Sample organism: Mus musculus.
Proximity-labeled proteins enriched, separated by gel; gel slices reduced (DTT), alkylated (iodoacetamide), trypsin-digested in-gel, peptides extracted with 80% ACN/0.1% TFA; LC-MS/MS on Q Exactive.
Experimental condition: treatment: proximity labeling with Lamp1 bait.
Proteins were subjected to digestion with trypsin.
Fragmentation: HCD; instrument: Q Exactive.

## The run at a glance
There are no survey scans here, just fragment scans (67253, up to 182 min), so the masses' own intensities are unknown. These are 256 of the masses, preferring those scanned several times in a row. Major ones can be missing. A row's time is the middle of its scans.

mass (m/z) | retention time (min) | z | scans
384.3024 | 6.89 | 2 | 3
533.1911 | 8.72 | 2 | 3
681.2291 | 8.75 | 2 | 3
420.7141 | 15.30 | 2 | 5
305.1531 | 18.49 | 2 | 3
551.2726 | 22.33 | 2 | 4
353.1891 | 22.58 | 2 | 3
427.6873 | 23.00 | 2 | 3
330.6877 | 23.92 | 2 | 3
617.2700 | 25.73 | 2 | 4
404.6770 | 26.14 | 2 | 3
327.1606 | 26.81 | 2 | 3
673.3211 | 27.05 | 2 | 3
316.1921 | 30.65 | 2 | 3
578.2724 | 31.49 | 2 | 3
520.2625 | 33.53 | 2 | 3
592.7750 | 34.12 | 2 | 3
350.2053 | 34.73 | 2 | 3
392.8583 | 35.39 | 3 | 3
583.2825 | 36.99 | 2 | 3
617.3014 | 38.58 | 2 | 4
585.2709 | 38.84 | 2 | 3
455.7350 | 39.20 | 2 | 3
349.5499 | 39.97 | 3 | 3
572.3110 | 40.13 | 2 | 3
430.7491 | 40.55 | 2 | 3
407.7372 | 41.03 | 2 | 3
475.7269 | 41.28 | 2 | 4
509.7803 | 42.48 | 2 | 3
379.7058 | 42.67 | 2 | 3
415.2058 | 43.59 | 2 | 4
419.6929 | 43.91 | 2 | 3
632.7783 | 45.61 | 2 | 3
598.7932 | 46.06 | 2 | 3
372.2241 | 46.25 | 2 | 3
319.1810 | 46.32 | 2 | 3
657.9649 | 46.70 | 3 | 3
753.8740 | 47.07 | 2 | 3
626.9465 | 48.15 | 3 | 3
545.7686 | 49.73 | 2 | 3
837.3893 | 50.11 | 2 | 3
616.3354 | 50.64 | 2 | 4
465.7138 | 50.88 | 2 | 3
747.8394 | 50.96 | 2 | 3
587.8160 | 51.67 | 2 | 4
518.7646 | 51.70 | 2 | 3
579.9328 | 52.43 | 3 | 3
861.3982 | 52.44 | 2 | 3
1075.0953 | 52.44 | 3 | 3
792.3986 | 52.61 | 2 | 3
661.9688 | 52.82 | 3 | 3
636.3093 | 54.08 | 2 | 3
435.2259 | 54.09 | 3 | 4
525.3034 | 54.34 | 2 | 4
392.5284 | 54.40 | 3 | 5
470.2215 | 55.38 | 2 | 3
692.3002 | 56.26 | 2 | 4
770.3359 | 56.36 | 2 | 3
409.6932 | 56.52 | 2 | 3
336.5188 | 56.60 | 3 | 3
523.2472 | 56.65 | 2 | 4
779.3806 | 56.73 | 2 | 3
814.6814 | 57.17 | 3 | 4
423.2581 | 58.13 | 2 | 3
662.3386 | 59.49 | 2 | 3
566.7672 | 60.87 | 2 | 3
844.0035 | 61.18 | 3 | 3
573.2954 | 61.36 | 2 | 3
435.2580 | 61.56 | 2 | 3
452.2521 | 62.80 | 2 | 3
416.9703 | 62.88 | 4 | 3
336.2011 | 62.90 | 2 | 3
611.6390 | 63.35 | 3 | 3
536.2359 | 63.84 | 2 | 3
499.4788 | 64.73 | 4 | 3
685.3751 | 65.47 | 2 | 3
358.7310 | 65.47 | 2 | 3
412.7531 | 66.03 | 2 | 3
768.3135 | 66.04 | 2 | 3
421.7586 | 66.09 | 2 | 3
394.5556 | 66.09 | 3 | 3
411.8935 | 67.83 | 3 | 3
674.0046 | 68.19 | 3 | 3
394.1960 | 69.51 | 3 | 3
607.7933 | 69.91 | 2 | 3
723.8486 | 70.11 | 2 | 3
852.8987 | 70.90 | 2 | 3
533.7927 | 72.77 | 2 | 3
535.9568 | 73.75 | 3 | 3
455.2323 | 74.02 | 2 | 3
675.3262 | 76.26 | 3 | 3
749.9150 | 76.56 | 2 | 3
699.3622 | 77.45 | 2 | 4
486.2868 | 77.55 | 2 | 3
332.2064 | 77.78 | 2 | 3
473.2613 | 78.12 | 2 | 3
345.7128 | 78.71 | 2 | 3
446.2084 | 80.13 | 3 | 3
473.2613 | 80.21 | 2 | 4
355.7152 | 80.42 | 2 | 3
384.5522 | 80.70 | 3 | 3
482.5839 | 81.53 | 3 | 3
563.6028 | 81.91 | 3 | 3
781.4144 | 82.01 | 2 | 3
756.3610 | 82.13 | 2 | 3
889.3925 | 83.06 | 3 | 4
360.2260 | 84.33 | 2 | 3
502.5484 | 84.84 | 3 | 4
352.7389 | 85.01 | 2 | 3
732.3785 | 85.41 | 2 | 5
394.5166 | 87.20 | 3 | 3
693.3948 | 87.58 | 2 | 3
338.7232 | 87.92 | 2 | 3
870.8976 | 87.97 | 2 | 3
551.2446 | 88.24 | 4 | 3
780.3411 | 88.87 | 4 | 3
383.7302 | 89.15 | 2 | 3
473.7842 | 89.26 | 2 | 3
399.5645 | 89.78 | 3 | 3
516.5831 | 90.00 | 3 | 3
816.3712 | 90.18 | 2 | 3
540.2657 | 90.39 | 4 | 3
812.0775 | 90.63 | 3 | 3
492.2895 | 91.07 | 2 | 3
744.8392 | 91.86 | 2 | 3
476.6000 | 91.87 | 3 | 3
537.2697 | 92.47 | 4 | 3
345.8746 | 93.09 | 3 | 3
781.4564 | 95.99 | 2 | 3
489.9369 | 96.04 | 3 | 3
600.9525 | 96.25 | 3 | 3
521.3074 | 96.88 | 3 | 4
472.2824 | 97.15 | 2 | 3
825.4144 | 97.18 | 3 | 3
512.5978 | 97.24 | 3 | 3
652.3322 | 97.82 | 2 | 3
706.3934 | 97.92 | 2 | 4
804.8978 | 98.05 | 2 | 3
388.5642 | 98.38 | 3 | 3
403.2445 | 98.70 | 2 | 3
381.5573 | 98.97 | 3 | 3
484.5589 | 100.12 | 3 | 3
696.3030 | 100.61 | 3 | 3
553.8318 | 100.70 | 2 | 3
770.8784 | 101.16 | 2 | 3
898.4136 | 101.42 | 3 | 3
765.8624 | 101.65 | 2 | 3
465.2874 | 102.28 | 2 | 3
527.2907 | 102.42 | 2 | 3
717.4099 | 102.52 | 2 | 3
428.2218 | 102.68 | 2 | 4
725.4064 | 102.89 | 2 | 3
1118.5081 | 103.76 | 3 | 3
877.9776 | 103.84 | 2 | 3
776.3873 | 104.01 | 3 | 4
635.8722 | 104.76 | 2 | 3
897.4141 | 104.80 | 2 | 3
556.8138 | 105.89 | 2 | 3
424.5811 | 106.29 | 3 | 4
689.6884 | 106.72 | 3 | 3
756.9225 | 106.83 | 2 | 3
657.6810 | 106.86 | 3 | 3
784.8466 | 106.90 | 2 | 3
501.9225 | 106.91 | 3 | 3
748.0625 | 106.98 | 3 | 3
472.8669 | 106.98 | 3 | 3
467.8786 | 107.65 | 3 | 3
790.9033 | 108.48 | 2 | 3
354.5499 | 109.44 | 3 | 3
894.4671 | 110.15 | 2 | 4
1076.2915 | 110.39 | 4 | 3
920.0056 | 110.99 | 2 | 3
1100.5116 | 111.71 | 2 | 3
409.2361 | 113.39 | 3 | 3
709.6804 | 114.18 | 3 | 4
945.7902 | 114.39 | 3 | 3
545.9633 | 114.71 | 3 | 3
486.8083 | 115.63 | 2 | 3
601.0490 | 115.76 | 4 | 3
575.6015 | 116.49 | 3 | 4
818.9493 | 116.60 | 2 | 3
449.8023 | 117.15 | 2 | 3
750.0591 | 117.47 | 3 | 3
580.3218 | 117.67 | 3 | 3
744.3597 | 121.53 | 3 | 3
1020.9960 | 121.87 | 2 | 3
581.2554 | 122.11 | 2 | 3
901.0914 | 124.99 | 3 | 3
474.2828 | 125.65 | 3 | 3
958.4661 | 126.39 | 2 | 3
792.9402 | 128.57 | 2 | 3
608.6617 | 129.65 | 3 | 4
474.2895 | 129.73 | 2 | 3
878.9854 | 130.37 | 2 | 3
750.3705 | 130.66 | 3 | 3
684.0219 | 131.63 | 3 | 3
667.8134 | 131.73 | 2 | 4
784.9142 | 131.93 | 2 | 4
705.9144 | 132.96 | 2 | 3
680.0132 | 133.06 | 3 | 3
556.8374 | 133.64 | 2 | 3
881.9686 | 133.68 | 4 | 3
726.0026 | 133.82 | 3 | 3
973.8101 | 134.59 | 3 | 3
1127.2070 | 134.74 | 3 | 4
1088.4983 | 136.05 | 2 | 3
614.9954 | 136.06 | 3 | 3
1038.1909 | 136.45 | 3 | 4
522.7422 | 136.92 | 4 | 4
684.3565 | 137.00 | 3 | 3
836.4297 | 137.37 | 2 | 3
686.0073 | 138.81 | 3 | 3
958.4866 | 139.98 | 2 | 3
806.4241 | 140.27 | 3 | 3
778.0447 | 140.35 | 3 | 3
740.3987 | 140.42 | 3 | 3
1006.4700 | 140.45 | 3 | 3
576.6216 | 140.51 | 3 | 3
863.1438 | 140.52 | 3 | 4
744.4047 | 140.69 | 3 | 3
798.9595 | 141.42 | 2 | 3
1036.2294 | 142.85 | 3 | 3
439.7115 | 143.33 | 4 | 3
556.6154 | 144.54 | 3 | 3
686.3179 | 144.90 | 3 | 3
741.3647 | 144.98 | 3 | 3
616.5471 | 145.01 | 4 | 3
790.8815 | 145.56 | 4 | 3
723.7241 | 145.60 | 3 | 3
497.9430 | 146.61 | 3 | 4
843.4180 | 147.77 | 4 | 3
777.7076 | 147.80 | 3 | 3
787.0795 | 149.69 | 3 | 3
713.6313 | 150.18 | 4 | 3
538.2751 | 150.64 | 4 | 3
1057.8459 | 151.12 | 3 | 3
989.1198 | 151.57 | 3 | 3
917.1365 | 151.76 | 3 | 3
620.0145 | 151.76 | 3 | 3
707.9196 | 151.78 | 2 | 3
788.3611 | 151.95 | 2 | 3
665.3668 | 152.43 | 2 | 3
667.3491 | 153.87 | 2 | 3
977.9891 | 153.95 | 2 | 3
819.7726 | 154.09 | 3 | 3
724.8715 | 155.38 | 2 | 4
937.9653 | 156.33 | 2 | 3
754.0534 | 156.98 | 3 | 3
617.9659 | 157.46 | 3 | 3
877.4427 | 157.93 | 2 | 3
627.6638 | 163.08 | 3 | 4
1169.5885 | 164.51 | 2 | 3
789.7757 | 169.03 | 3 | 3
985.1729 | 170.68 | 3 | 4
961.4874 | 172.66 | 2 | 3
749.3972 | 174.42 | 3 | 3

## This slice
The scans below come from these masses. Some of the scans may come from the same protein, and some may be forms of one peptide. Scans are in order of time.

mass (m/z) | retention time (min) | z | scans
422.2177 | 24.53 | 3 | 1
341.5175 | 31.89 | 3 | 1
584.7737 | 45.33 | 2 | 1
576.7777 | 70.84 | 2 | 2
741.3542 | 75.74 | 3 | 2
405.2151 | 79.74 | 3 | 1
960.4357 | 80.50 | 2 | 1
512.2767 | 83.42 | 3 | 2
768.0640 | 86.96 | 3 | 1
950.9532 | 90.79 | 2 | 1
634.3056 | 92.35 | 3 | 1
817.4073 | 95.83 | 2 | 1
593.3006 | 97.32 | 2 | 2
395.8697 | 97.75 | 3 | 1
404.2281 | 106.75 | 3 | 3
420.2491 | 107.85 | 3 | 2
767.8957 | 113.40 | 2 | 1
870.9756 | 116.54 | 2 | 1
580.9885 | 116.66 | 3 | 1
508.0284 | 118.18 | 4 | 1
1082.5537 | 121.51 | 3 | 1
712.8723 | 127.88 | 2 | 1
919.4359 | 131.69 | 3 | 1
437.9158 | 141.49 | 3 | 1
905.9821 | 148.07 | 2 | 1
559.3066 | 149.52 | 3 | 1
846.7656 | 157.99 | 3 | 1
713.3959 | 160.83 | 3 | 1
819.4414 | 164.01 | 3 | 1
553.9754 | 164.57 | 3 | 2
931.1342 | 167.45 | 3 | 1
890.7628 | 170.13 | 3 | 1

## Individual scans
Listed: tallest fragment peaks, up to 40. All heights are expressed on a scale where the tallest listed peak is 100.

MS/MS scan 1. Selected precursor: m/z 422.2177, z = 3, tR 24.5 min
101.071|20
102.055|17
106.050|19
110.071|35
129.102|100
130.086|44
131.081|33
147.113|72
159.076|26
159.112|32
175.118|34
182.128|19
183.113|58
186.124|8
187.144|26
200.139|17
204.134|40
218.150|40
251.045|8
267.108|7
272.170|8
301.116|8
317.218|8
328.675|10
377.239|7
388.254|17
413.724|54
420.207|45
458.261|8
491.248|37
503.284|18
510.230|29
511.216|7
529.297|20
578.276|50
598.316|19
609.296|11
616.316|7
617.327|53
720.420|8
Explained peaks: y1 +K (147.113); y2 +G (204.134); y4 +SE (420.207); y5 +A (491.248); y6 +S (578.276); b4 (458.261); b5 +A (529.297); y1-H2O (129.102); y1-NH3 (130.086); y2-H2O (186.124); b6-H2O (598.316); immonium E (102.055)
Match: KLESASASASEGK
Assignment confidence: 0.99
Alternatives: none close
Probable second peptide in the scan: QVNDAVAK [z=2] - y2 (218.150); y3 (317.218); y4 (388.254); y5 (503.284); y6 (617.327)

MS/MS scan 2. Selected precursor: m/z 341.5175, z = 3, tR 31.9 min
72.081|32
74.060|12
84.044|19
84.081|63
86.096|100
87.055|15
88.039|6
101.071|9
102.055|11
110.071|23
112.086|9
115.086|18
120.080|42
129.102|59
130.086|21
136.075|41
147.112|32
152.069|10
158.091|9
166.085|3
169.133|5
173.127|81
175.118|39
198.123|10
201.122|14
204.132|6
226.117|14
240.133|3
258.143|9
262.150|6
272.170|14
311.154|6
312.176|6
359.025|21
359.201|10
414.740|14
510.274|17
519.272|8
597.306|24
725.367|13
Explained peaks: y1 +R (175.118); y2 +H (312.176); y4 +PT (510.274); y5 +S (597.306); y6 +Q (725.367); b2 +SL (201.122); y1-NH3 (158.091); a2 (173.127); immonium T (74.060); immonium Q-NH3 (84.044); immonium L/I (86.096); immonium Q (101.071); immonium H (110.071); immonium R-NH3 (112.086)
Match: SLPQSPTHR
Assignment confidence: 0.99
Alternatives: none close

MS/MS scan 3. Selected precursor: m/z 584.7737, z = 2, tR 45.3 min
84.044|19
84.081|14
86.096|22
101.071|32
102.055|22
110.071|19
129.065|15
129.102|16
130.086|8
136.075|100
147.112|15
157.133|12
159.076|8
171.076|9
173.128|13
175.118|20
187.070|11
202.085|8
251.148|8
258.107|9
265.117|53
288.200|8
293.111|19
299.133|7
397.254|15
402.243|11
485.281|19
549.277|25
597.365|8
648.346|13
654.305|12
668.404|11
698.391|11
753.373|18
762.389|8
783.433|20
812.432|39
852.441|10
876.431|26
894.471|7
Explained peaks: y1 +R (175.118); y2 +I (288.200); y3 +N (402.243); y4 +M[+15.9949] (549.277); y5 +V (648.346); y6 +N (762.389); y7 +N (876.431); b2 +YE (293.111); y4-CH4SO (485.281); y6-CH4SO (698.391); y7-CH4SO (812.432); a2 (265.117); immonium E-H2O (84.044); immonium L/I (86.096); immonium E (102.055); immonium Y (136.075)
Match: YENNVM[+15.9949]NIR
Assignment confidence: 0.99
Alternatives: none close

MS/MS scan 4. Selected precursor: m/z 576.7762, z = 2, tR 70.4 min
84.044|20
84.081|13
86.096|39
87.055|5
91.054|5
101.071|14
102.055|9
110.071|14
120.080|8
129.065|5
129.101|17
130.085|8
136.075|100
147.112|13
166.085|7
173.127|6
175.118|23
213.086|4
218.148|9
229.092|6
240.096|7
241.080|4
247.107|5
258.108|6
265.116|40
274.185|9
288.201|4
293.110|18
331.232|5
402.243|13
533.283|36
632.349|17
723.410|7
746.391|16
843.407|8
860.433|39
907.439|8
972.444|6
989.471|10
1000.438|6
Against scan 3, this peptide measures about 15.99 Da lighter. Shared peaks include scan 3's b2, y1, y2 and y3. Shifted by that mass: that scan's y4 to 533.283, y5 to 632.349, y6 to 746.391, y7 to 860.433.
Explained peaks: y1 +R (175.118); y2 +I (288.201); y3 +N (402.243); y4 +M (533.283); y5 +V (632.349); y6 +N (746.391); y7 +N (860.433); y8 +E (989.471); b2 +YE (293.110); y7-NH3 (843.407); y8-NH3 (972.444); a2 (265.116); internal NN (229.092); immonium E-H2O (84.044); immonium L/I (86.096); immonium N (87.055); immonium E (102.055); immonium Y (136.075)
Match: YENNVMNIR
Assignment confidence: 0.99
Alternatives: none close

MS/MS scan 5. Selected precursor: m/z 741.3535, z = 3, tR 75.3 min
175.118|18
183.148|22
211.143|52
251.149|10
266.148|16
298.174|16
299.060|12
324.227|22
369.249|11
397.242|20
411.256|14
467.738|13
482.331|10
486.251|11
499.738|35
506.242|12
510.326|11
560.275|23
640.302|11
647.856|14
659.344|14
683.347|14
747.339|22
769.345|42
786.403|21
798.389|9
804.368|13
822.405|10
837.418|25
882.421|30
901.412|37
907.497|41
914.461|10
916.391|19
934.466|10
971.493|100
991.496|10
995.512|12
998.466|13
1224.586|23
Explained peaks: y1 +R (175.118); y4 +PM[+15.9949]S (506.242); y7 +PGS (747.339); y8 +G (804.368); y9 +P (901.412); y10 +P (998.466); y10²⁺ (499.738); b2 +HI (251.149); b6 (640.302); b7 +E (769.345); b8 +L (882.421); b9 +L (995.512); b12 +GDG (1224.586); y7-CH4SO (683.347); y9-CH4SO (837.418); y10-CH4SO (934.466); y10-CH4SO²⁺ (467.738); y11-CH4SO (991.496)
Match: HISSSQELLGDGPPGPGSPM[+15.9949]SR
Assignment confidence: 0.99
Alternatives: none close

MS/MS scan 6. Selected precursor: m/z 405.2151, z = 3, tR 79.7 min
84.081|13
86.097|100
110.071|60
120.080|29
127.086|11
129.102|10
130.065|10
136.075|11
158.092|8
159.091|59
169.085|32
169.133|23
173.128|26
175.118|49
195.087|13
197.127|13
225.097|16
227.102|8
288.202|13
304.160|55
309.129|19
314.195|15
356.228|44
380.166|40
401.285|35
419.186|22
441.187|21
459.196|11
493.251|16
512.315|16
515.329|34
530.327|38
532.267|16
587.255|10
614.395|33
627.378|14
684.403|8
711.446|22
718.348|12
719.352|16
Explained peaks: y1 +R (175.118); y2 +L (288.202); y3 +L (401.285); y4 +E (530.327); y5 +P (627.378); y5²⁺ (314.195); y6 +G (684.403); b2 +HS (225.097); b4 +FS (459.196); b6 +AG (587.255); y1-NH3 (158.092); y4-H2O (512.315); b4-H2O (441.187); internal PE (227.102); immonium L/I (86.097); immonium H (110.071); immonium F (120.080)
Match: HSFSAGPELLR
Assignment confidence: 0.99
Alternatives: none close

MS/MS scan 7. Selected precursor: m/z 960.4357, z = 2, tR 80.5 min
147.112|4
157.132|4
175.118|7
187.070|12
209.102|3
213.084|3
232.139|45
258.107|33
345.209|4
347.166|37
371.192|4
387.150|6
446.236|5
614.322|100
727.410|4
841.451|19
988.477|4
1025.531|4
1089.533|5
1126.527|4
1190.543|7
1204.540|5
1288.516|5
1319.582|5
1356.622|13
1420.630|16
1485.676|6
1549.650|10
Explained peaks: y1 +R (175.118); y2 +G (232.139); y3 +N[+0.9840] (347.166); y4 +V (446.236); y6 +PA (614.322); y7 +I (727.410); y9 +GG (841.451); y10 +M[+15.9949] (988.477); y11 +T (1089.533); y12 +D (1204.540); y13 +D (1319.582); y14 +T (1420.630); y15 +E (1549.650); b2 +GE (187.070); b3 +A (258.107); b4 +I (371.192); y11-CH4SO (1025.531); y15-CH4SO (1485.676); b13-H2O (1288.516)
Match: GEAIETDDTM[+15.9949]GGIPAVN[+0.9840]GR
Assignment confidence: 0.99
Alternatives: none close

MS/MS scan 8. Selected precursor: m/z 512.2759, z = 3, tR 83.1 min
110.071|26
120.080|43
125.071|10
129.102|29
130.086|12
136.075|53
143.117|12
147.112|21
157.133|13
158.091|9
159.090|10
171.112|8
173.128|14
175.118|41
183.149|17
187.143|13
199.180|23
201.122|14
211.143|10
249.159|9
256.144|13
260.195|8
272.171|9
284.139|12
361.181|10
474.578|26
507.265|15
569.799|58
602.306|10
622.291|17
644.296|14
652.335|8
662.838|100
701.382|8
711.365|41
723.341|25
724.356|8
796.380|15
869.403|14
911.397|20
Explained peaks: y1 +R (175.118); y3 +GE (361.181); y6 +PGE (644.296); y8 +PQ (869.403); y10²⁺ +IR (569.799); y11²⁺ +W (662.838); y12²⁺ +P (711.365); y12³⁺ (474.578); b2 +LP (211.143); y1-NH3 (158.091); a2 (183.149); immonium W (159.090)
Match: LPWIRPQPGEGER
Assignment confidence: 0.99
Alternatives: none close

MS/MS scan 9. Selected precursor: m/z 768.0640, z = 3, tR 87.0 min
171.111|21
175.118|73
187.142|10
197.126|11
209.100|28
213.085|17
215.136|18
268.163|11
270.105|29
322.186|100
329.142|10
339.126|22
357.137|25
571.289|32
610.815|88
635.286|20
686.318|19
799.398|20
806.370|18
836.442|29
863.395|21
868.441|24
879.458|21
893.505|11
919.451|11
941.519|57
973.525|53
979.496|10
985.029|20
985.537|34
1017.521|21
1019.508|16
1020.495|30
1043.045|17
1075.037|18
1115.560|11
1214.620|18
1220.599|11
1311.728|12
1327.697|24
Explained peaks: y1 +R (175.118); y5 (635.286); y7 +ID (863.395); y14²⁺ (868.441); b3 +GPD (270.105); b4 +S (357.137); y5-CH4SO (571.289); y6-CH4SO (686.318); y7-CH4SO (799.398); y14-CH4SO²⁺ (836.442); b4-H2O (339.126); a4 (329.142)
Match: GPDSPLLQRPQHLIDQGQM[+15.9949]R
Assignment confidence: 0.90
Alternatives: none close

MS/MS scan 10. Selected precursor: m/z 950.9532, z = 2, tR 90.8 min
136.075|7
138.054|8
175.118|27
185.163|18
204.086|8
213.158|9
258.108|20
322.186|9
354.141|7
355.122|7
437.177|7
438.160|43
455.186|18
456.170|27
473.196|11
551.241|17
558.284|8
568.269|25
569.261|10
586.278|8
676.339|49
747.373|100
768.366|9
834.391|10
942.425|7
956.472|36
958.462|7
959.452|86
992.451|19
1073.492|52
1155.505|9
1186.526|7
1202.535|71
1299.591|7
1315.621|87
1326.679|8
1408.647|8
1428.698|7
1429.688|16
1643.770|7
Explained peaks: y1 +R (175.118); y2 +F (322.186); y5 +PQE (676.339); y6 +A (747.373); y8 +PD (959.452); y9 +N (1073.492); y10 +E (1202.535); y11 +I (1315.621); y12 +I (1428.698); b2 +QE (258.108); b4 +NT (473.196); b5 +I (586.278); b3-H2O (354.141); b3-NH3 (355.122); b4-H2O (455.186); b4-NH3 (456.170); b5-H2O (568.269); a5 (558.284)
Match: QENTIIENPDAPQEFR
Assignment confidence: 0.99
Alternatives: none close

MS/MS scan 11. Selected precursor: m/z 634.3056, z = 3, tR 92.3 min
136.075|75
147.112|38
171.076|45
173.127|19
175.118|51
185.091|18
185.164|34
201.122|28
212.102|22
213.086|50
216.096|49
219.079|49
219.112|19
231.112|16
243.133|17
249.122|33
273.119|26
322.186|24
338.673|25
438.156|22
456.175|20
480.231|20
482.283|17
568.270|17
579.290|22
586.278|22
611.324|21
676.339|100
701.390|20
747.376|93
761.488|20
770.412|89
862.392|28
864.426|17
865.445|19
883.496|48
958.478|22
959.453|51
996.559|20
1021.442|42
Same neutral mass as scan 10, at another charge, but 2 min later. Shared peaks include that scan's b5, y1, y2, y5, y6 and y8.
Explained peaks: y1 +R (175.118); y2 +F (322.186); y4 +QE (579.290); y5 +P (676.339); y5²⁺ (338.673); y6 +A (747.376); y8 +PD (959.453); y8²⁺ (480.231); b5 (586.278); b4-NH3 (456.175); b5-H2O (568.270)
Match: QENTIIENPDAPQEFR
Assignment confidence: 0.99
Alternatives: none close

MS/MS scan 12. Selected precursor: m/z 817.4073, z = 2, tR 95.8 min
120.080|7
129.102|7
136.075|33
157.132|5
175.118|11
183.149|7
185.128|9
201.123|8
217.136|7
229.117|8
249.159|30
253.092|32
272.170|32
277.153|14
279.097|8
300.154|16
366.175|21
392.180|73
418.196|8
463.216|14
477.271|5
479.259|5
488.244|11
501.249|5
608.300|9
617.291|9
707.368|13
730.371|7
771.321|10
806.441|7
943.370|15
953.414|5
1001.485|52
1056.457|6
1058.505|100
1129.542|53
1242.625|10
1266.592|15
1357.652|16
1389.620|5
Explained peaks: y1 +R (175.118); y2 +P (272.170); y4 +SE (488.244); y5 +E (617.291); y9 (1001.485); y9²⁺ (501.249); y10 +G (1058.505); y11 +A (1129.542); y12 +L (1242.625); y13 +D (1357.652); b2 +LY (277.153); b3 +D (392.180); b7 (730.371); a2 (249.159); internal LA-CO (157.132); internal LA (185.128); internal SI (201.123); internal DL (229.117); internal YD (279.097); internal DLA (300.154); internal YDLA (463.216); immonium Y (136.075)
Match: LYDLAGPSSIESEPR
Assignment confidence: 0.99
Alternatives: none close

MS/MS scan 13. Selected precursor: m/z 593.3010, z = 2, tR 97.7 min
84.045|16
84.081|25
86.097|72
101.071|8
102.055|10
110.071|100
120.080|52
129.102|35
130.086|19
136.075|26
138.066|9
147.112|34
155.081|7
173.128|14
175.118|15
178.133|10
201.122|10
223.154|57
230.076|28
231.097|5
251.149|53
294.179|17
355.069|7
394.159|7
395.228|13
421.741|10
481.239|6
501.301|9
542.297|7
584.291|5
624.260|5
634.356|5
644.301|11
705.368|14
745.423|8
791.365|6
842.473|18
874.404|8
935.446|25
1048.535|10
Explained peaks: y1 +K (147.112); y2 +F (294.179); y3 +T (395.228); y4 +F (542.297); y7 +TEY (935.446); y8 +L (1048.535); b2 +HL (251.149); b4 +TE (481.239); b5 +Y (644.301); b6 +F (791.365); y1-H2O (129.102); y1-NH3 (130.086); b7-H2O (874.404); a2 (223.154); precursor-H2O²⁺ (584.291); internal TE (231.097); internal TEY (394.159); immonium E-H2O (84.045); immonium K-NH3 (84.081); immonium L/I (86.097); immonium E (102.055); immonium H (110.071); immonium F (120.080); immonium Y (136.075)
Match: HLTEYFTFK
Assignment confidence: 0.99
Alternatives: none close

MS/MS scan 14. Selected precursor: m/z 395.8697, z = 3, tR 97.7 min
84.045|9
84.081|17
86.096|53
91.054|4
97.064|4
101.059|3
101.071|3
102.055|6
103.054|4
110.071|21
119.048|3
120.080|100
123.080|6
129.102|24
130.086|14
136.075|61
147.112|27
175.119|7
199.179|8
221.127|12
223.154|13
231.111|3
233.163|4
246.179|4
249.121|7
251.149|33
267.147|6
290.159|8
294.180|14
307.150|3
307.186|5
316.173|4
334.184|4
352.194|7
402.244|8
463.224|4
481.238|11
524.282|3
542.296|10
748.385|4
Same neutral mass as scan 13, at another charge and at about the same time. Recurring here: scan 13's b2, b4, y1, y2 and y4.
Explained peaks: y1 +K (147.112); y2 +F (294.180); y4 +FT (542.296); b2 +HL (251.149); b3 +T (352.194); b4 +E (481.238); y1-H2O (129.102); y1-NH3 (130.086); y4-H2O (524.282); b3-H2O (334.184); b4-H2O (463.224); a2 (223.154); internal FT-CO (221.127); internal FT-H2O (231.111); internal FT (249.121); immonium E-H2O (84.045); immonium K-NH3 (84.081); immonium L/I (86.096); immonium E (102.055); immonium H (110.071); immonium F (120.080); immonium Y (136.075)
Match: HLTEYFTFK
Assignment confidence: 0.99
Alternatives: none close

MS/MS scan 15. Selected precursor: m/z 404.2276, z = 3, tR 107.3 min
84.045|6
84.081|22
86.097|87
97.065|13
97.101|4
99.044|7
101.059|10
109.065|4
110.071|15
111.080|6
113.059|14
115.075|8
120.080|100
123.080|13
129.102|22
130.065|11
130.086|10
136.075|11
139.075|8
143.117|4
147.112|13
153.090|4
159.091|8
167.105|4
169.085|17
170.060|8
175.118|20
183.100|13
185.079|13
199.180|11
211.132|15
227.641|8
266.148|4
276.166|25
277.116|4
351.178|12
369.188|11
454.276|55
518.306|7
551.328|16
Explained peaks: y1 +K (147.112); y4 +HGI (454.276); y4²⁺ (227.641); y5 +P (551.328); y5²⁺ (276.166); y1-H2O (129.102); y1-NH3 (130.086); immonium K-NH3 (84.081); immonium L/I (86.097); immonium H (110.071)
Match: SKSSRNPHGIK
Assignment confidence: 0.85
Alternatives: none close

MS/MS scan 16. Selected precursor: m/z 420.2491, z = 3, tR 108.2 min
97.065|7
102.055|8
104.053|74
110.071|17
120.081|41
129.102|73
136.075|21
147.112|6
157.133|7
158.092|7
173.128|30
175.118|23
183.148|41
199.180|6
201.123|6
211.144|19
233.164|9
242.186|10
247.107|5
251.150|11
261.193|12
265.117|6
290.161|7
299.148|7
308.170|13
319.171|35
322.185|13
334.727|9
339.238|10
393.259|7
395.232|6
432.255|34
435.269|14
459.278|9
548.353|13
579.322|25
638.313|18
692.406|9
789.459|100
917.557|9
Explained peaks: y1 +R (175.118); y3 +SG (319.171); y4 +L (432.255); y5 +F (579.322); y6 +I (692.406); y7 +P (789.459); y7²⁺ (395.232); y8 +K (917.557); y8²⁺ (459.278); y1-NH3 (158.092); internal LS-CO (173.128); internal PL-CO (183.148); internal LS (201.123); internal PL (211.144); internal LK (242.186); internal PLK (339.238); immonium M (104.053); immonium F (120.081)
Match: MPLKPIFLSGR
Assignment confidence: 0.99
Alternatives: none close

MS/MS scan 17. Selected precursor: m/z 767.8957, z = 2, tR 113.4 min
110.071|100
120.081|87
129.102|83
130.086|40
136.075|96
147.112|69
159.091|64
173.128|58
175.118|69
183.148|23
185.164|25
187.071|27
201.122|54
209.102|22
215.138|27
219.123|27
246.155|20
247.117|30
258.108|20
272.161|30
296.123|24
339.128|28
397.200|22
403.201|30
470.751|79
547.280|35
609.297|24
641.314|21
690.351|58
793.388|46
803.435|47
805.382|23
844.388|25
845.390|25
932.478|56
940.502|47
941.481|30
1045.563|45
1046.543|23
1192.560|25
Explained peaks: y1 +R (175.118); y5 (403.201); y8 +SSI (690.351); y9 +L (803.435); y11 +LE (1045.563); b2 +SI (201.122); b3 +A (272.161); b9 (932.478); a2 (173.128)
Match: SIAAM[+15.9949]LELSSIGGGGR
Assignment confidence: 0.99
Alternatives: none close

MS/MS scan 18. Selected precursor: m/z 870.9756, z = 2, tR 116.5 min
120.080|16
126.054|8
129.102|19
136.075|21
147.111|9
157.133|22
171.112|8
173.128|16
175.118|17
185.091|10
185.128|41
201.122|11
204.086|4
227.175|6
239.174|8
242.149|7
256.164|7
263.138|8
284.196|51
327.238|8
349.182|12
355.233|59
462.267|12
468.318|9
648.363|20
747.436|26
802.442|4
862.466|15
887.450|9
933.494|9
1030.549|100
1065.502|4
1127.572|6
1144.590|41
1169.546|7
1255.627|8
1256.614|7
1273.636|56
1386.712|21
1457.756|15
Explained peaks: y1 +R (175.118); y3 +SS (349.182); y4 +I (462.267); y6 +SV (648.363); y7 +V (747.436); y8 +D (862.466); y9 +A (933.494); y10 +P (1030.549); y11 +N (1144.590); y12 +E (1273.636); y13 +I (1386.712); y14 +A (1457.756); b2 +AI (185.128); b3 +V (284.196); b4 +A (355.233); b5 +I (468.318); y11-NH3 (1127.572); y12-H2O (1255.627); y12-NH3 (1256.614); a2 (157.133); a4 (327.238); internal VA (171.112); internal IS-CO (173.128); internal IS (201.122)
Match: AIVAIENPADVSVISSR
Assignment confidence: 0.99
Alternatives: none close

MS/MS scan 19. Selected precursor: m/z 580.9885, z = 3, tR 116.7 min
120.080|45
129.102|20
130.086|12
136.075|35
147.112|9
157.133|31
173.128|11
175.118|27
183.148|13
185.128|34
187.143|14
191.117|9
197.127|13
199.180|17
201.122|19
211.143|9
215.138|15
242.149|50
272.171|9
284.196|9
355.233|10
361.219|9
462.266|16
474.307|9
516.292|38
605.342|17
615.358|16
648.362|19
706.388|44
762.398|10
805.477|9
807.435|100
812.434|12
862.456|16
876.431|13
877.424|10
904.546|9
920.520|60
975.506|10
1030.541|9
Same neutral mass as scan 18, at another charge and at about the same time. The peaks in common include scan 18's b2, b3, b4, y1, y4, y6, y8 and y10.
Explained peaks: y1 +R (175.118); y4 +ISS (462.266); y6 +SV (648.362); y8 +DV (862.456); y10 +PA (1030.541); b2 +AI (185.128); b3 +V (284.196); b4 +A (355.233); a2 (157.133)
Match: AIVAIENPADVSVISSR
Assignment confidence: 0.99
Alternatives: none close

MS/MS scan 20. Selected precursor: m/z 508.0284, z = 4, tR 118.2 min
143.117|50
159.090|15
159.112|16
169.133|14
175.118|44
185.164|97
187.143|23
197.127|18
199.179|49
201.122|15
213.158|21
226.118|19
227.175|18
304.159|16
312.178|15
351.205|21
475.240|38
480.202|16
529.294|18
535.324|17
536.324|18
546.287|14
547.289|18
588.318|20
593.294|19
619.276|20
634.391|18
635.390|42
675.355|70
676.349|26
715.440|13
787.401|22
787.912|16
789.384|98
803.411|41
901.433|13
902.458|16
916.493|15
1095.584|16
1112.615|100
Explained peaks: y1 +R (175.118); y2 +H (312.178); y3 +Y (475.240); y4 +L (588.318); y5 +S (675.355); y6 +Q (803.411); y7 +L (916.493); y9 +PV (1112.615); y13²⁺ (787.401); b2 +LV (213.158); b8 (789.384); b11-H2O (1095.584); a2 (185.164); internal PV-CO (169.133); internal PV (197.127); internal SL (201.122)
Match: LVGSVDSMKPVLQSLYHR
Assignment confidence: 0.99
Alternatives: none close

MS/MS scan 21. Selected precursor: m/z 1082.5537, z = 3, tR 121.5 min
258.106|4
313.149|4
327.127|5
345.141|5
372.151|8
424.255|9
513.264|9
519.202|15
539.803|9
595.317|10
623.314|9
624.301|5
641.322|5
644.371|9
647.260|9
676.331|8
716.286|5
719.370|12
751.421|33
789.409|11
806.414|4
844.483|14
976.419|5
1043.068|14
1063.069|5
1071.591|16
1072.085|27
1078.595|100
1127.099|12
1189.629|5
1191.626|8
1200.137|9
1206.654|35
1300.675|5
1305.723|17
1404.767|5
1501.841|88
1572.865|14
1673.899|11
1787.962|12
Explained peaks: y5 (644.371); y7 +SI (844.483); y9 +PH (1078.595); y9²⁺ (539.803); y10 +Q (1206.654); y11 +V (1305.723); y13 +PV (1501.841); y13²⁺ (751.421); y14 +A (1572.865); y16 +NT (1787.962); y19²⁺ +PSL (1043.068); y20²⁺ +G (1071.591); y22²⁺ +EQ (1200.137); b5 (519.202); b6 +Q (647.260); b9 +SLE (976.419); y10-NH3 (1189.629); y10-NH3²⁺ (595.317); y20-NH3²⁺ (1063.069); y21-NH3²⁺ (1127.099); y22-NH3²⁺ (1191.626); b4-H2O (372.151); b7-H2O (716.286); internal QE (258.106); internal SQE-H2O (327.127); internal SQE (345.141); internal PVVQ (424.255); internal PSLNT (513.264); y20²⁺ iso1 (1072.085)
Match: SSSQEQSLEQGPSLNTAPVVQPHSIQELVR
Assignment confidence: 0.90
Alternatives: none close

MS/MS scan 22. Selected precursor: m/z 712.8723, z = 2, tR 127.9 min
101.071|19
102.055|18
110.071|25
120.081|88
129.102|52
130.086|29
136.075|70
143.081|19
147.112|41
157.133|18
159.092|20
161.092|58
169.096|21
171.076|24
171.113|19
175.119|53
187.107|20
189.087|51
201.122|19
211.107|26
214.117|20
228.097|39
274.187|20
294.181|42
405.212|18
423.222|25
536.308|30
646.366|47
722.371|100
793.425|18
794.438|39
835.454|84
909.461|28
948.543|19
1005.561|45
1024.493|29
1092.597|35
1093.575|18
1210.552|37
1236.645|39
Explained peaks: y1 +K (147.112); y2 +F (294.181); y3 +E (423.222); y4 +I (536.308); y6 +GE (722.371); y7 +L (835.454); y8 +L (948.543); y9 +G (1005.561); y10 +S (1092.597); y12 +GS (1236.645); b2 +TS (189.087); y1-H2O (129.102); y1-NH3 (130.086); y3-H2O (405.212); b2-H2O (171.076); b3-H2O (228.097); a2 (161.092); internal GL (171.113); immonium E (102.055); immonium F (120.081)
Match: TSGSSGLLGEIEFK
Assignment confidence: 0.90
Alternatives: none close

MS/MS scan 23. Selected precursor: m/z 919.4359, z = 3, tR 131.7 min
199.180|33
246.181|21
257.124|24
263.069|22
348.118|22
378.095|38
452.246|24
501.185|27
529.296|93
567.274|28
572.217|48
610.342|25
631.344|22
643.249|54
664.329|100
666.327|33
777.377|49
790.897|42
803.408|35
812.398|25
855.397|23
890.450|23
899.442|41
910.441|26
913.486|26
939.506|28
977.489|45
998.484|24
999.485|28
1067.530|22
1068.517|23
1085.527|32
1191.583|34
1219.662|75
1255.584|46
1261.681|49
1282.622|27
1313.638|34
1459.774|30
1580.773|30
Explained peaks: y2 +VK (246.181); y5 +PGE (529.296); y7 +TM[+15.9949] (777.377); y8 +L (890.450); y9 +S (977.489); y11 +DY (1255.584); b8 (899.442); b10 +SV (1085.527); y11-CH4SO (1191.583); b10-H2O (1067.530); b10-NH3 (1068.517)
Match: ASQSQLFHSVTDTVDYSLTM[+15.9949]PGEVK
Assignment confidence: 0.90
Alternatives: none close

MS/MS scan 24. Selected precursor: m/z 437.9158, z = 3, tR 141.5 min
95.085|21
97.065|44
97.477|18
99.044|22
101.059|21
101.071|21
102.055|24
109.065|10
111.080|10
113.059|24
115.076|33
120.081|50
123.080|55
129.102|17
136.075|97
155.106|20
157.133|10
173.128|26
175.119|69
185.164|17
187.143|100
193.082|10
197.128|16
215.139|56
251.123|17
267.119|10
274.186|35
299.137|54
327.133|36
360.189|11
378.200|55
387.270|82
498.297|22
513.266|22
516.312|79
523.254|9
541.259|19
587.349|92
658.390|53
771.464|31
Explained peaks: y1 +R (175.119); y2 +V (274.186); y3 +L (387.270); y4 +E (516.312); y5 +A (587.349); y6 +A (658.390); y7 +L (771.464); b2 +TI (215.139); b3 +Y (378.200); b4 +Y (541.259); y4-H2O (498.297); b2-H2O (197.128); b3-H2O (360.189); b4-H2O (523.254); a2 (187.143); a4 (513.266); internal YY-CO (299.137); internal YY (327.133); immonium E (102.055); immonium Y (136.075)
Match: TIYYLAAELVR
Assignment confidence: 0.99
Alternatives: none close

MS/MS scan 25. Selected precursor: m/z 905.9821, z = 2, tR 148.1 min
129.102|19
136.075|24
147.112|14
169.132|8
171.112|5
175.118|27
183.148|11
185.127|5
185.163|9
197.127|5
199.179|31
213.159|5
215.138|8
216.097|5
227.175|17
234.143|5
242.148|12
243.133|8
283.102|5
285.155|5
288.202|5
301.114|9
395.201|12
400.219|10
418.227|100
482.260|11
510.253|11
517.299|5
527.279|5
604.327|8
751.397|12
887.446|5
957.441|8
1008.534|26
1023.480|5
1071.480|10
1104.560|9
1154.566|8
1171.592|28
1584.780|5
Explained peaks: y1 +K (147.112); y2 +S (234.143); y4 +PS (418.227); y5 +V (517.299); y6 +S (604.327); y7 +F (751.397); y10 +GSL (1008.534); y11 +Y (1171.592); y15 (1584.780); b2 +LL (227.175); b5 +EGN (527.279); y1-H2O (129.102); y4-H2O (400.219); y11-NH3 (1154.566); b5-NH3 (510.253); a2 (199.179); internal VP-CO (169.132); internal VP (197.127); internal LE-CO (215.138); internal LE (243.133); internal EGN-H2O (283.102); internal GNL (285.155); internal EGN (301.114); immonium Y (136.075)
Match: LLEGNLYGSLFSVPSSK
Assignment confidence: 0.99
Alternatives: none close

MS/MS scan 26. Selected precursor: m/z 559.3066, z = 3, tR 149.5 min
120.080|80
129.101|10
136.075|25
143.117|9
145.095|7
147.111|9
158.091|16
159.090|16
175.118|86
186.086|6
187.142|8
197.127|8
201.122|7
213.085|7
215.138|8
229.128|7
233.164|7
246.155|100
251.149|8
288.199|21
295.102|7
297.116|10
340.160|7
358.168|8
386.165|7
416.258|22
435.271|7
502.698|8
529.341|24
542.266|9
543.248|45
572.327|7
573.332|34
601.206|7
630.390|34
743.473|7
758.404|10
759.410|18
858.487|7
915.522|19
Explained peaks: y1 +R (175.118); y2 +L (288.199); y3 +Q (416.258); y4 +L (529.341); y5 +T (630.390); y6 +L (743.473); y8 +GD (915.522); y1-NH3 (158.091); a2 (145.095)
Match: ATLSQM[+15.9949]LGDLTLQLR
Assignment confidence: 0.99
Alternatives: none close

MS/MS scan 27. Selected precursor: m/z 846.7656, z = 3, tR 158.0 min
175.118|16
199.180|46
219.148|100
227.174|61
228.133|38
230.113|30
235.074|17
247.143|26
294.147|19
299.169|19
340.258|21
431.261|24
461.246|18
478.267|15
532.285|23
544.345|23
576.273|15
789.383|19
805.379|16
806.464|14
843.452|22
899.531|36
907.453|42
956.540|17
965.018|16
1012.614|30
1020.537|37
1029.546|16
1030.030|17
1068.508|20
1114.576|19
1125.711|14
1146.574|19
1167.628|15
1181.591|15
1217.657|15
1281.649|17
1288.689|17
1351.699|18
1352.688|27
Explained peaks: y4 (431.261); y5 +L (544.345); y8 +NQI (899.531); y9 +L (1012.614); y17²⁺ (965.018); y18²⁺ +E (1029.546); y20²⁺ +SM[+15.9949] (1146.574); b2 +FV (247.143); y18-H2O²⁺ (1020.537); y20-CH4SO²⁺ (1114.576); a2 (219.148); internal LNA (299.169)
Match: FVSM[+15.9949]ETDSDEKQLLNQILNAVK
Assignment confidence: 0.90
Alternatives: none close
Probable second peptide in the scan: ILLANFLAQTEALM[+15.9949]K [z=2] - b2 (227.174); y2 (294.147); b3 (340.258); y4 (478.267); y8 (907.453); y11 (1281.649); y12 (1352.688)

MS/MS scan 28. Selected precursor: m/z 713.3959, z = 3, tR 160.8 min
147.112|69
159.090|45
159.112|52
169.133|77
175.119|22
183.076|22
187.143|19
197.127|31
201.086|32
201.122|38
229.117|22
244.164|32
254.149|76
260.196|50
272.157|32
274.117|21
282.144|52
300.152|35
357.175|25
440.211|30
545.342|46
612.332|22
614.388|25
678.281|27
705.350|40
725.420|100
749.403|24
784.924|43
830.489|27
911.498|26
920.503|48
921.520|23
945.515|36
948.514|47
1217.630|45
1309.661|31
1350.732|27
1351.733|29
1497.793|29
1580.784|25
Explained peaks: y1 +K (147.112); y4 +WLV (545.342); y6 +WV (830.489); y7 +D (945.515); y10 +SNA (1217.630); b7 (725.420); internal PSLSVQ (612.332); immonium W (159.090)
Match: LPSLSVQPVSNADWVWLVK
Assignment confidence: 0.90
Alternatives: none close

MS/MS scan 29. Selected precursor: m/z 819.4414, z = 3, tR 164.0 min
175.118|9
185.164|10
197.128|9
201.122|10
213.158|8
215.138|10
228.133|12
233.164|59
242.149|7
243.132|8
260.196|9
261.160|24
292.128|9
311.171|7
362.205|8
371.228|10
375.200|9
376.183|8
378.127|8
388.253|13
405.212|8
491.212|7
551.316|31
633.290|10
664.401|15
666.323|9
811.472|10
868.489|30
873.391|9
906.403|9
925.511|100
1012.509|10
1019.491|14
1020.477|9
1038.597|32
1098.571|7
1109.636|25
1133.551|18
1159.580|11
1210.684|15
Explained peaks: y2 +LK (260.196); y3 +Q (388.253); y4 +Y (551.316); y5 +L (664.401); y6 +F (811.472); y7 +G (868.489); y8 +G (925.511); y9 +L (1038.597); y10 +A (1109.636); y11 +T (1210.684); y20²⁺ (1098.571); b2 +LF (261.160); b3 +D (376.183); b4 +D (491.212); b8 (906.403); b9 +L (1019.491); b10 +N (1133.551); y3-NH3 (371.228); a2 (233.164); internal LT-H2O (197.128); internal LT (215.138); internal LN (228.133); internal QL (242.149); internal YQ (292.128); internal LGGF (375.200); internal FDD (378.127); internal LYQ (405.212)
Match: LFDDATDKLNLTALGGFLYQLK
Assignment confidence: 0.99
Alternatives: none close

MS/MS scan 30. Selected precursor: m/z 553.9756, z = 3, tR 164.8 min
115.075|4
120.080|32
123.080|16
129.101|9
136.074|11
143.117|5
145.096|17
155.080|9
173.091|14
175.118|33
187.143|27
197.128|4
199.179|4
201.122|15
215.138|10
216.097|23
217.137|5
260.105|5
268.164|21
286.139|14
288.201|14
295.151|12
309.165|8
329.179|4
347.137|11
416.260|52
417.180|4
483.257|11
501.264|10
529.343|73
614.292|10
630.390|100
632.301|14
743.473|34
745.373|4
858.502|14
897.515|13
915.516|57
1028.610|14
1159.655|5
Compared with scan 26, the neutral mass is about 15.99 Da lighter. Shared peaks include scan 26's y1, y2, y3, y4, y5, y6 and y8.
Explained peaks: y1 +R (175.118); y2 +L (288.201); y3 +Q (416.260); y4 +L (529.343); y5 +T (630.390); y6 +L (743.473); y7 +D (858.502); y8 +G (915.516); y9 +L (1028.610); y10 +M (1159.655); b2 +AT (173.091); b5 +LSQ (501.264); b6 +M (632.301); y8-H2O (897.515); b2-H2O (155.080); b3-H2O (268.164); b5-H2O (483.257); b6-H2O (614.292); a2 (145.096); internal TL-CO (187.143); internal TL-H2O (197.128); internal LS (201.122); internal TL (215.138); internal SQ (216.097); internal QM (260.105); internal LGD (286.139); internal LSQ (329.179); internal SQM (347.137); internal MLGD (417.180)
Match: ATLSQMLGDLTLQLR
Assignment confidence: 0.99
Alternatives: none close

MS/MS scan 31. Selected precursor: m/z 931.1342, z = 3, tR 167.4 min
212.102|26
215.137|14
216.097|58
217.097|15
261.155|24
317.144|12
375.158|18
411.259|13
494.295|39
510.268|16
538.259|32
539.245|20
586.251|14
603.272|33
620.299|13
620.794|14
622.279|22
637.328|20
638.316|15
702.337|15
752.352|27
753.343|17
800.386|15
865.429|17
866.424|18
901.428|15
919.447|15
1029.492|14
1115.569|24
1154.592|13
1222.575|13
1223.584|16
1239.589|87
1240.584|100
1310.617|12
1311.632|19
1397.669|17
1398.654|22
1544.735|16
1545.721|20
Explained peaks: y2 +NK (261.155); y4 +YN (538.259); y5 +V (637.328); y6 +D (752.352); y7 +L (865.429); y10 +PNY (1239.589); y10²⁺ (620.299); y11 +A (1310.617); y12 +S (1397.669); y13 +F (1544.735); b2 +SQ (216.097); b3 +T (317.144); b6 +TGF (622.279); b9 +PSL (919.447); y10-NH3 (1222.575); b9-H2O (901.428); b11-H2O (1115.569); internal PN (212.102); internal IT (215.137); internal PSLI (411.259); internal PNYLD (603.272); internal PNYLDV (702.337); y10-NH3 iso1 (1223.584); y10 iso1 (1240.584)
Match: SQTTGFPSLITIFSAPNYLDVYNNK via the M+1 peak
Assignment confidence: 0.40
Alternatives: SQTTGFPSLITIFSAPNYLDVYN[+0.9840]NK - 0.35

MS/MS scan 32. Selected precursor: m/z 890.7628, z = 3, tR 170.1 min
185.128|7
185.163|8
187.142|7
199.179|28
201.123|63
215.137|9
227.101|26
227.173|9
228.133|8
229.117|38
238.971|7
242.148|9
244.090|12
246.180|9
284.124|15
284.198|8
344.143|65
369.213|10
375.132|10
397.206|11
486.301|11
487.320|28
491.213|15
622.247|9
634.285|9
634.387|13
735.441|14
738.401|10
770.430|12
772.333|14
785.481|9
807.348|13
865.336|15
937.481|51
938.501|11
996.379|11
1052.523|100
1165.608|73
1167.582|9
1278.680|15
Explained peaks: y2 +VK (246.180); y5 +GAL (487.320); y6 +F (634.387); y7 +T (735.441); y9 +SD (937.481); y10 +D (1052.523); y11 +L (1165.608); y12 +L (1278.680); b2 +DL (229.117); b3 +D (344.143); b4 +F (491.213); b5 +M (622.247); b7 +QD (865.336); b8 +M (996.379); a2 (201.123); internal AL (185.128); internal LL-CO (199.179); internal PE (227.101); internal LL (227.173); internal GAL (242.148); internal QD (244.090); internal PEG (284.124); internal GLL (284.198); internal MQD (375.132); internal PEGL (397.206)
Match: DLDFMQDMPEGLLLDSDTFGALVK
Assignment confidence: 0.99
Alternatives: none close

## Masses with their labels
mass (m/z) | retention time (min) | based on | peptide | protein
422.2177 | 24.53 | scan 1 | KLESASASASEGK | Caskin1
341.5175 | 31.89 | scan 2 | SLPQSPTHR | Caskin1
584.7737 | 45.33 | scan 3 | YENNVM[+15.9949]NIR | Ppp3ca (or a close relative)
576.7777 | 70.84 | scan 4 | YENNVMNIR | Ppp3ca (or a close relative)
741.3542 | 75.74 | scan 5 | HISSSQELLGDGPPGPGSPM[+15.9949]SR | Caskin1
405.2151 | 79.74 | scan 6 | HSFSAGPELLR | Arfgef3
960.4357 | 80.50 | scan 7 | GEAIETDDTM[+15.9949]GGIPAVN[+0.9840]GR | Pip5k1c
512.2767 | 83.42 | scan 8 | LPWIRPQPGEGER | Acot11
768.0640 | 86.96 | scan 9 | GPDSPLLQRPQHLIDQGQM[+15.9949]R | Arfgef3
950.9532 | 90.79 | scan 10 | QENTIIENPDAPQEFR | Arfgef3
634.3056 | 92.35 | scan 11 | QENTIIENPDAPQEFR | Arfgef3
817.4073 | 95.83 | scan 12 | LYDLAGPSSIESEPR | Arfgef3
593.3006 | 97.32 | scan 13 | HLTEYFTFK | Ppp3ca (or a close relative)
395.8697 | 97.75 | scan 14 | HLTEYFTFK | Ppp3ca (or a close relative)
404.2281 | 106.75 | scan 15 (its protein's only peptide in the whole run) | SKSSRNPHGIK | Gbp9 (rests on one peptide)
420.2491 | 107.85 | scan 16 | MPLKPIFLSGR | Arfgef3
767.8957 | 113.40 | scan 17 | SIAAM[+15.9949]LELSSIGGGGR | Caskin1
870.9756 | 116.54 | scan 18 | AIVAIENPADVSVISSR | Rpsa
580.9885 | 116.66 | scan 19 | AIVAIENPADVSVISSR | Rpsa
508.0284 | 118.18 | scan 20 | LVGSVDSMKPVLQSLYHR | Arfgef3
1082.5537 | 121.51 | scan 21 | SSSQEQSLEQGPSLNTAPVVQPHSIQELVR | Arfgef3
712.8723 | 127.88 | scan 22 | TSGSSGLLGEIEFK | Arfgef3
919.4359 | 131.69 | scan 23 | ASQSQLFHSVTDTVDYSLTM[+15.9949]PGEVK | Arfgef3
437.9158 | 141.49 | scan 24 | TIYYLAAELVR | Arfgef3
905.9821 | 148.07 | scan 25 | LLEGNLYGSLFSVPSSK | Grin2a
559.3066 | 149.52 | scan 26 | ATLSQM[+15.9949]LGDLTLQLR | Arfgef3
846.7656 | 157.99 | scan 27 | FVSM[+15.9949]ETDSDEKQLLNQILNAVK | Arfgef3
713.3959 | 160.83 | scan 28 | LPSLSVQPVSNADWVWLVK | Arfgef3
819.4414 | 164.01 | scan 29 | LFDDATDKLNLTALGGFLYQLK | Arfgef3
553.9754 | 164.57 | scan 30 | ATLSQMLGDLTLQLR | Arfgef3
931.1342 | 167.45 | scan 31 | SQTTGFPSLITIFSAPNYLDVYNNK via the M+1 peak (only a guess) | Ppp3ca (or a close relative), if the peptide is right
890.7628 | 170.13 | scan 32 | DLDFMQDMPEGLLLDSDTFGALVK | Pip5k1c

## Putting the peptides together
- Scans 1, 2, 5 and 17: 4 peptides of Caskin-1 (Caskin1, Q6P9K8). These scans cover residues 464-476, 706-727, 824-832 and 1005-1020 of its 1431 residues.
- Scans 3, 4, 13 and 14: 2 peptides of Protein phosphatase 3 catalytic subunit alpha (Ppp3ca, P63328). These scans cover residues 155-163 and 324-332 of its 521 residues. Each could also come from a close relative. Scan 31 may belong here too.
- Scans 6, 9, 10, 11, 12, 16, 20, 21, 22, 23, 24, 26, 27, 28, 29 and 30: 14 peptides of Brefeldin A-inhibited guanine nucleotide-exchange protein 3 (Arfgef3, Q3UGY8). These scans cover residues 81-102, 161-175, 178-193, 321-349, 376-390, 1042-1085, 1119-1140, 1142-1166, 1403-1413, 1879-1897 and 2051-2081 of its 2170 residues.
- Scans 7 and 32: 2 peptides of Phosphatidylinositol 4-phosphate 5-kinase type-1 gamma (Pip5k1c, O70161). These scans cover residues 277-300 and 368-386 of its 661 residues.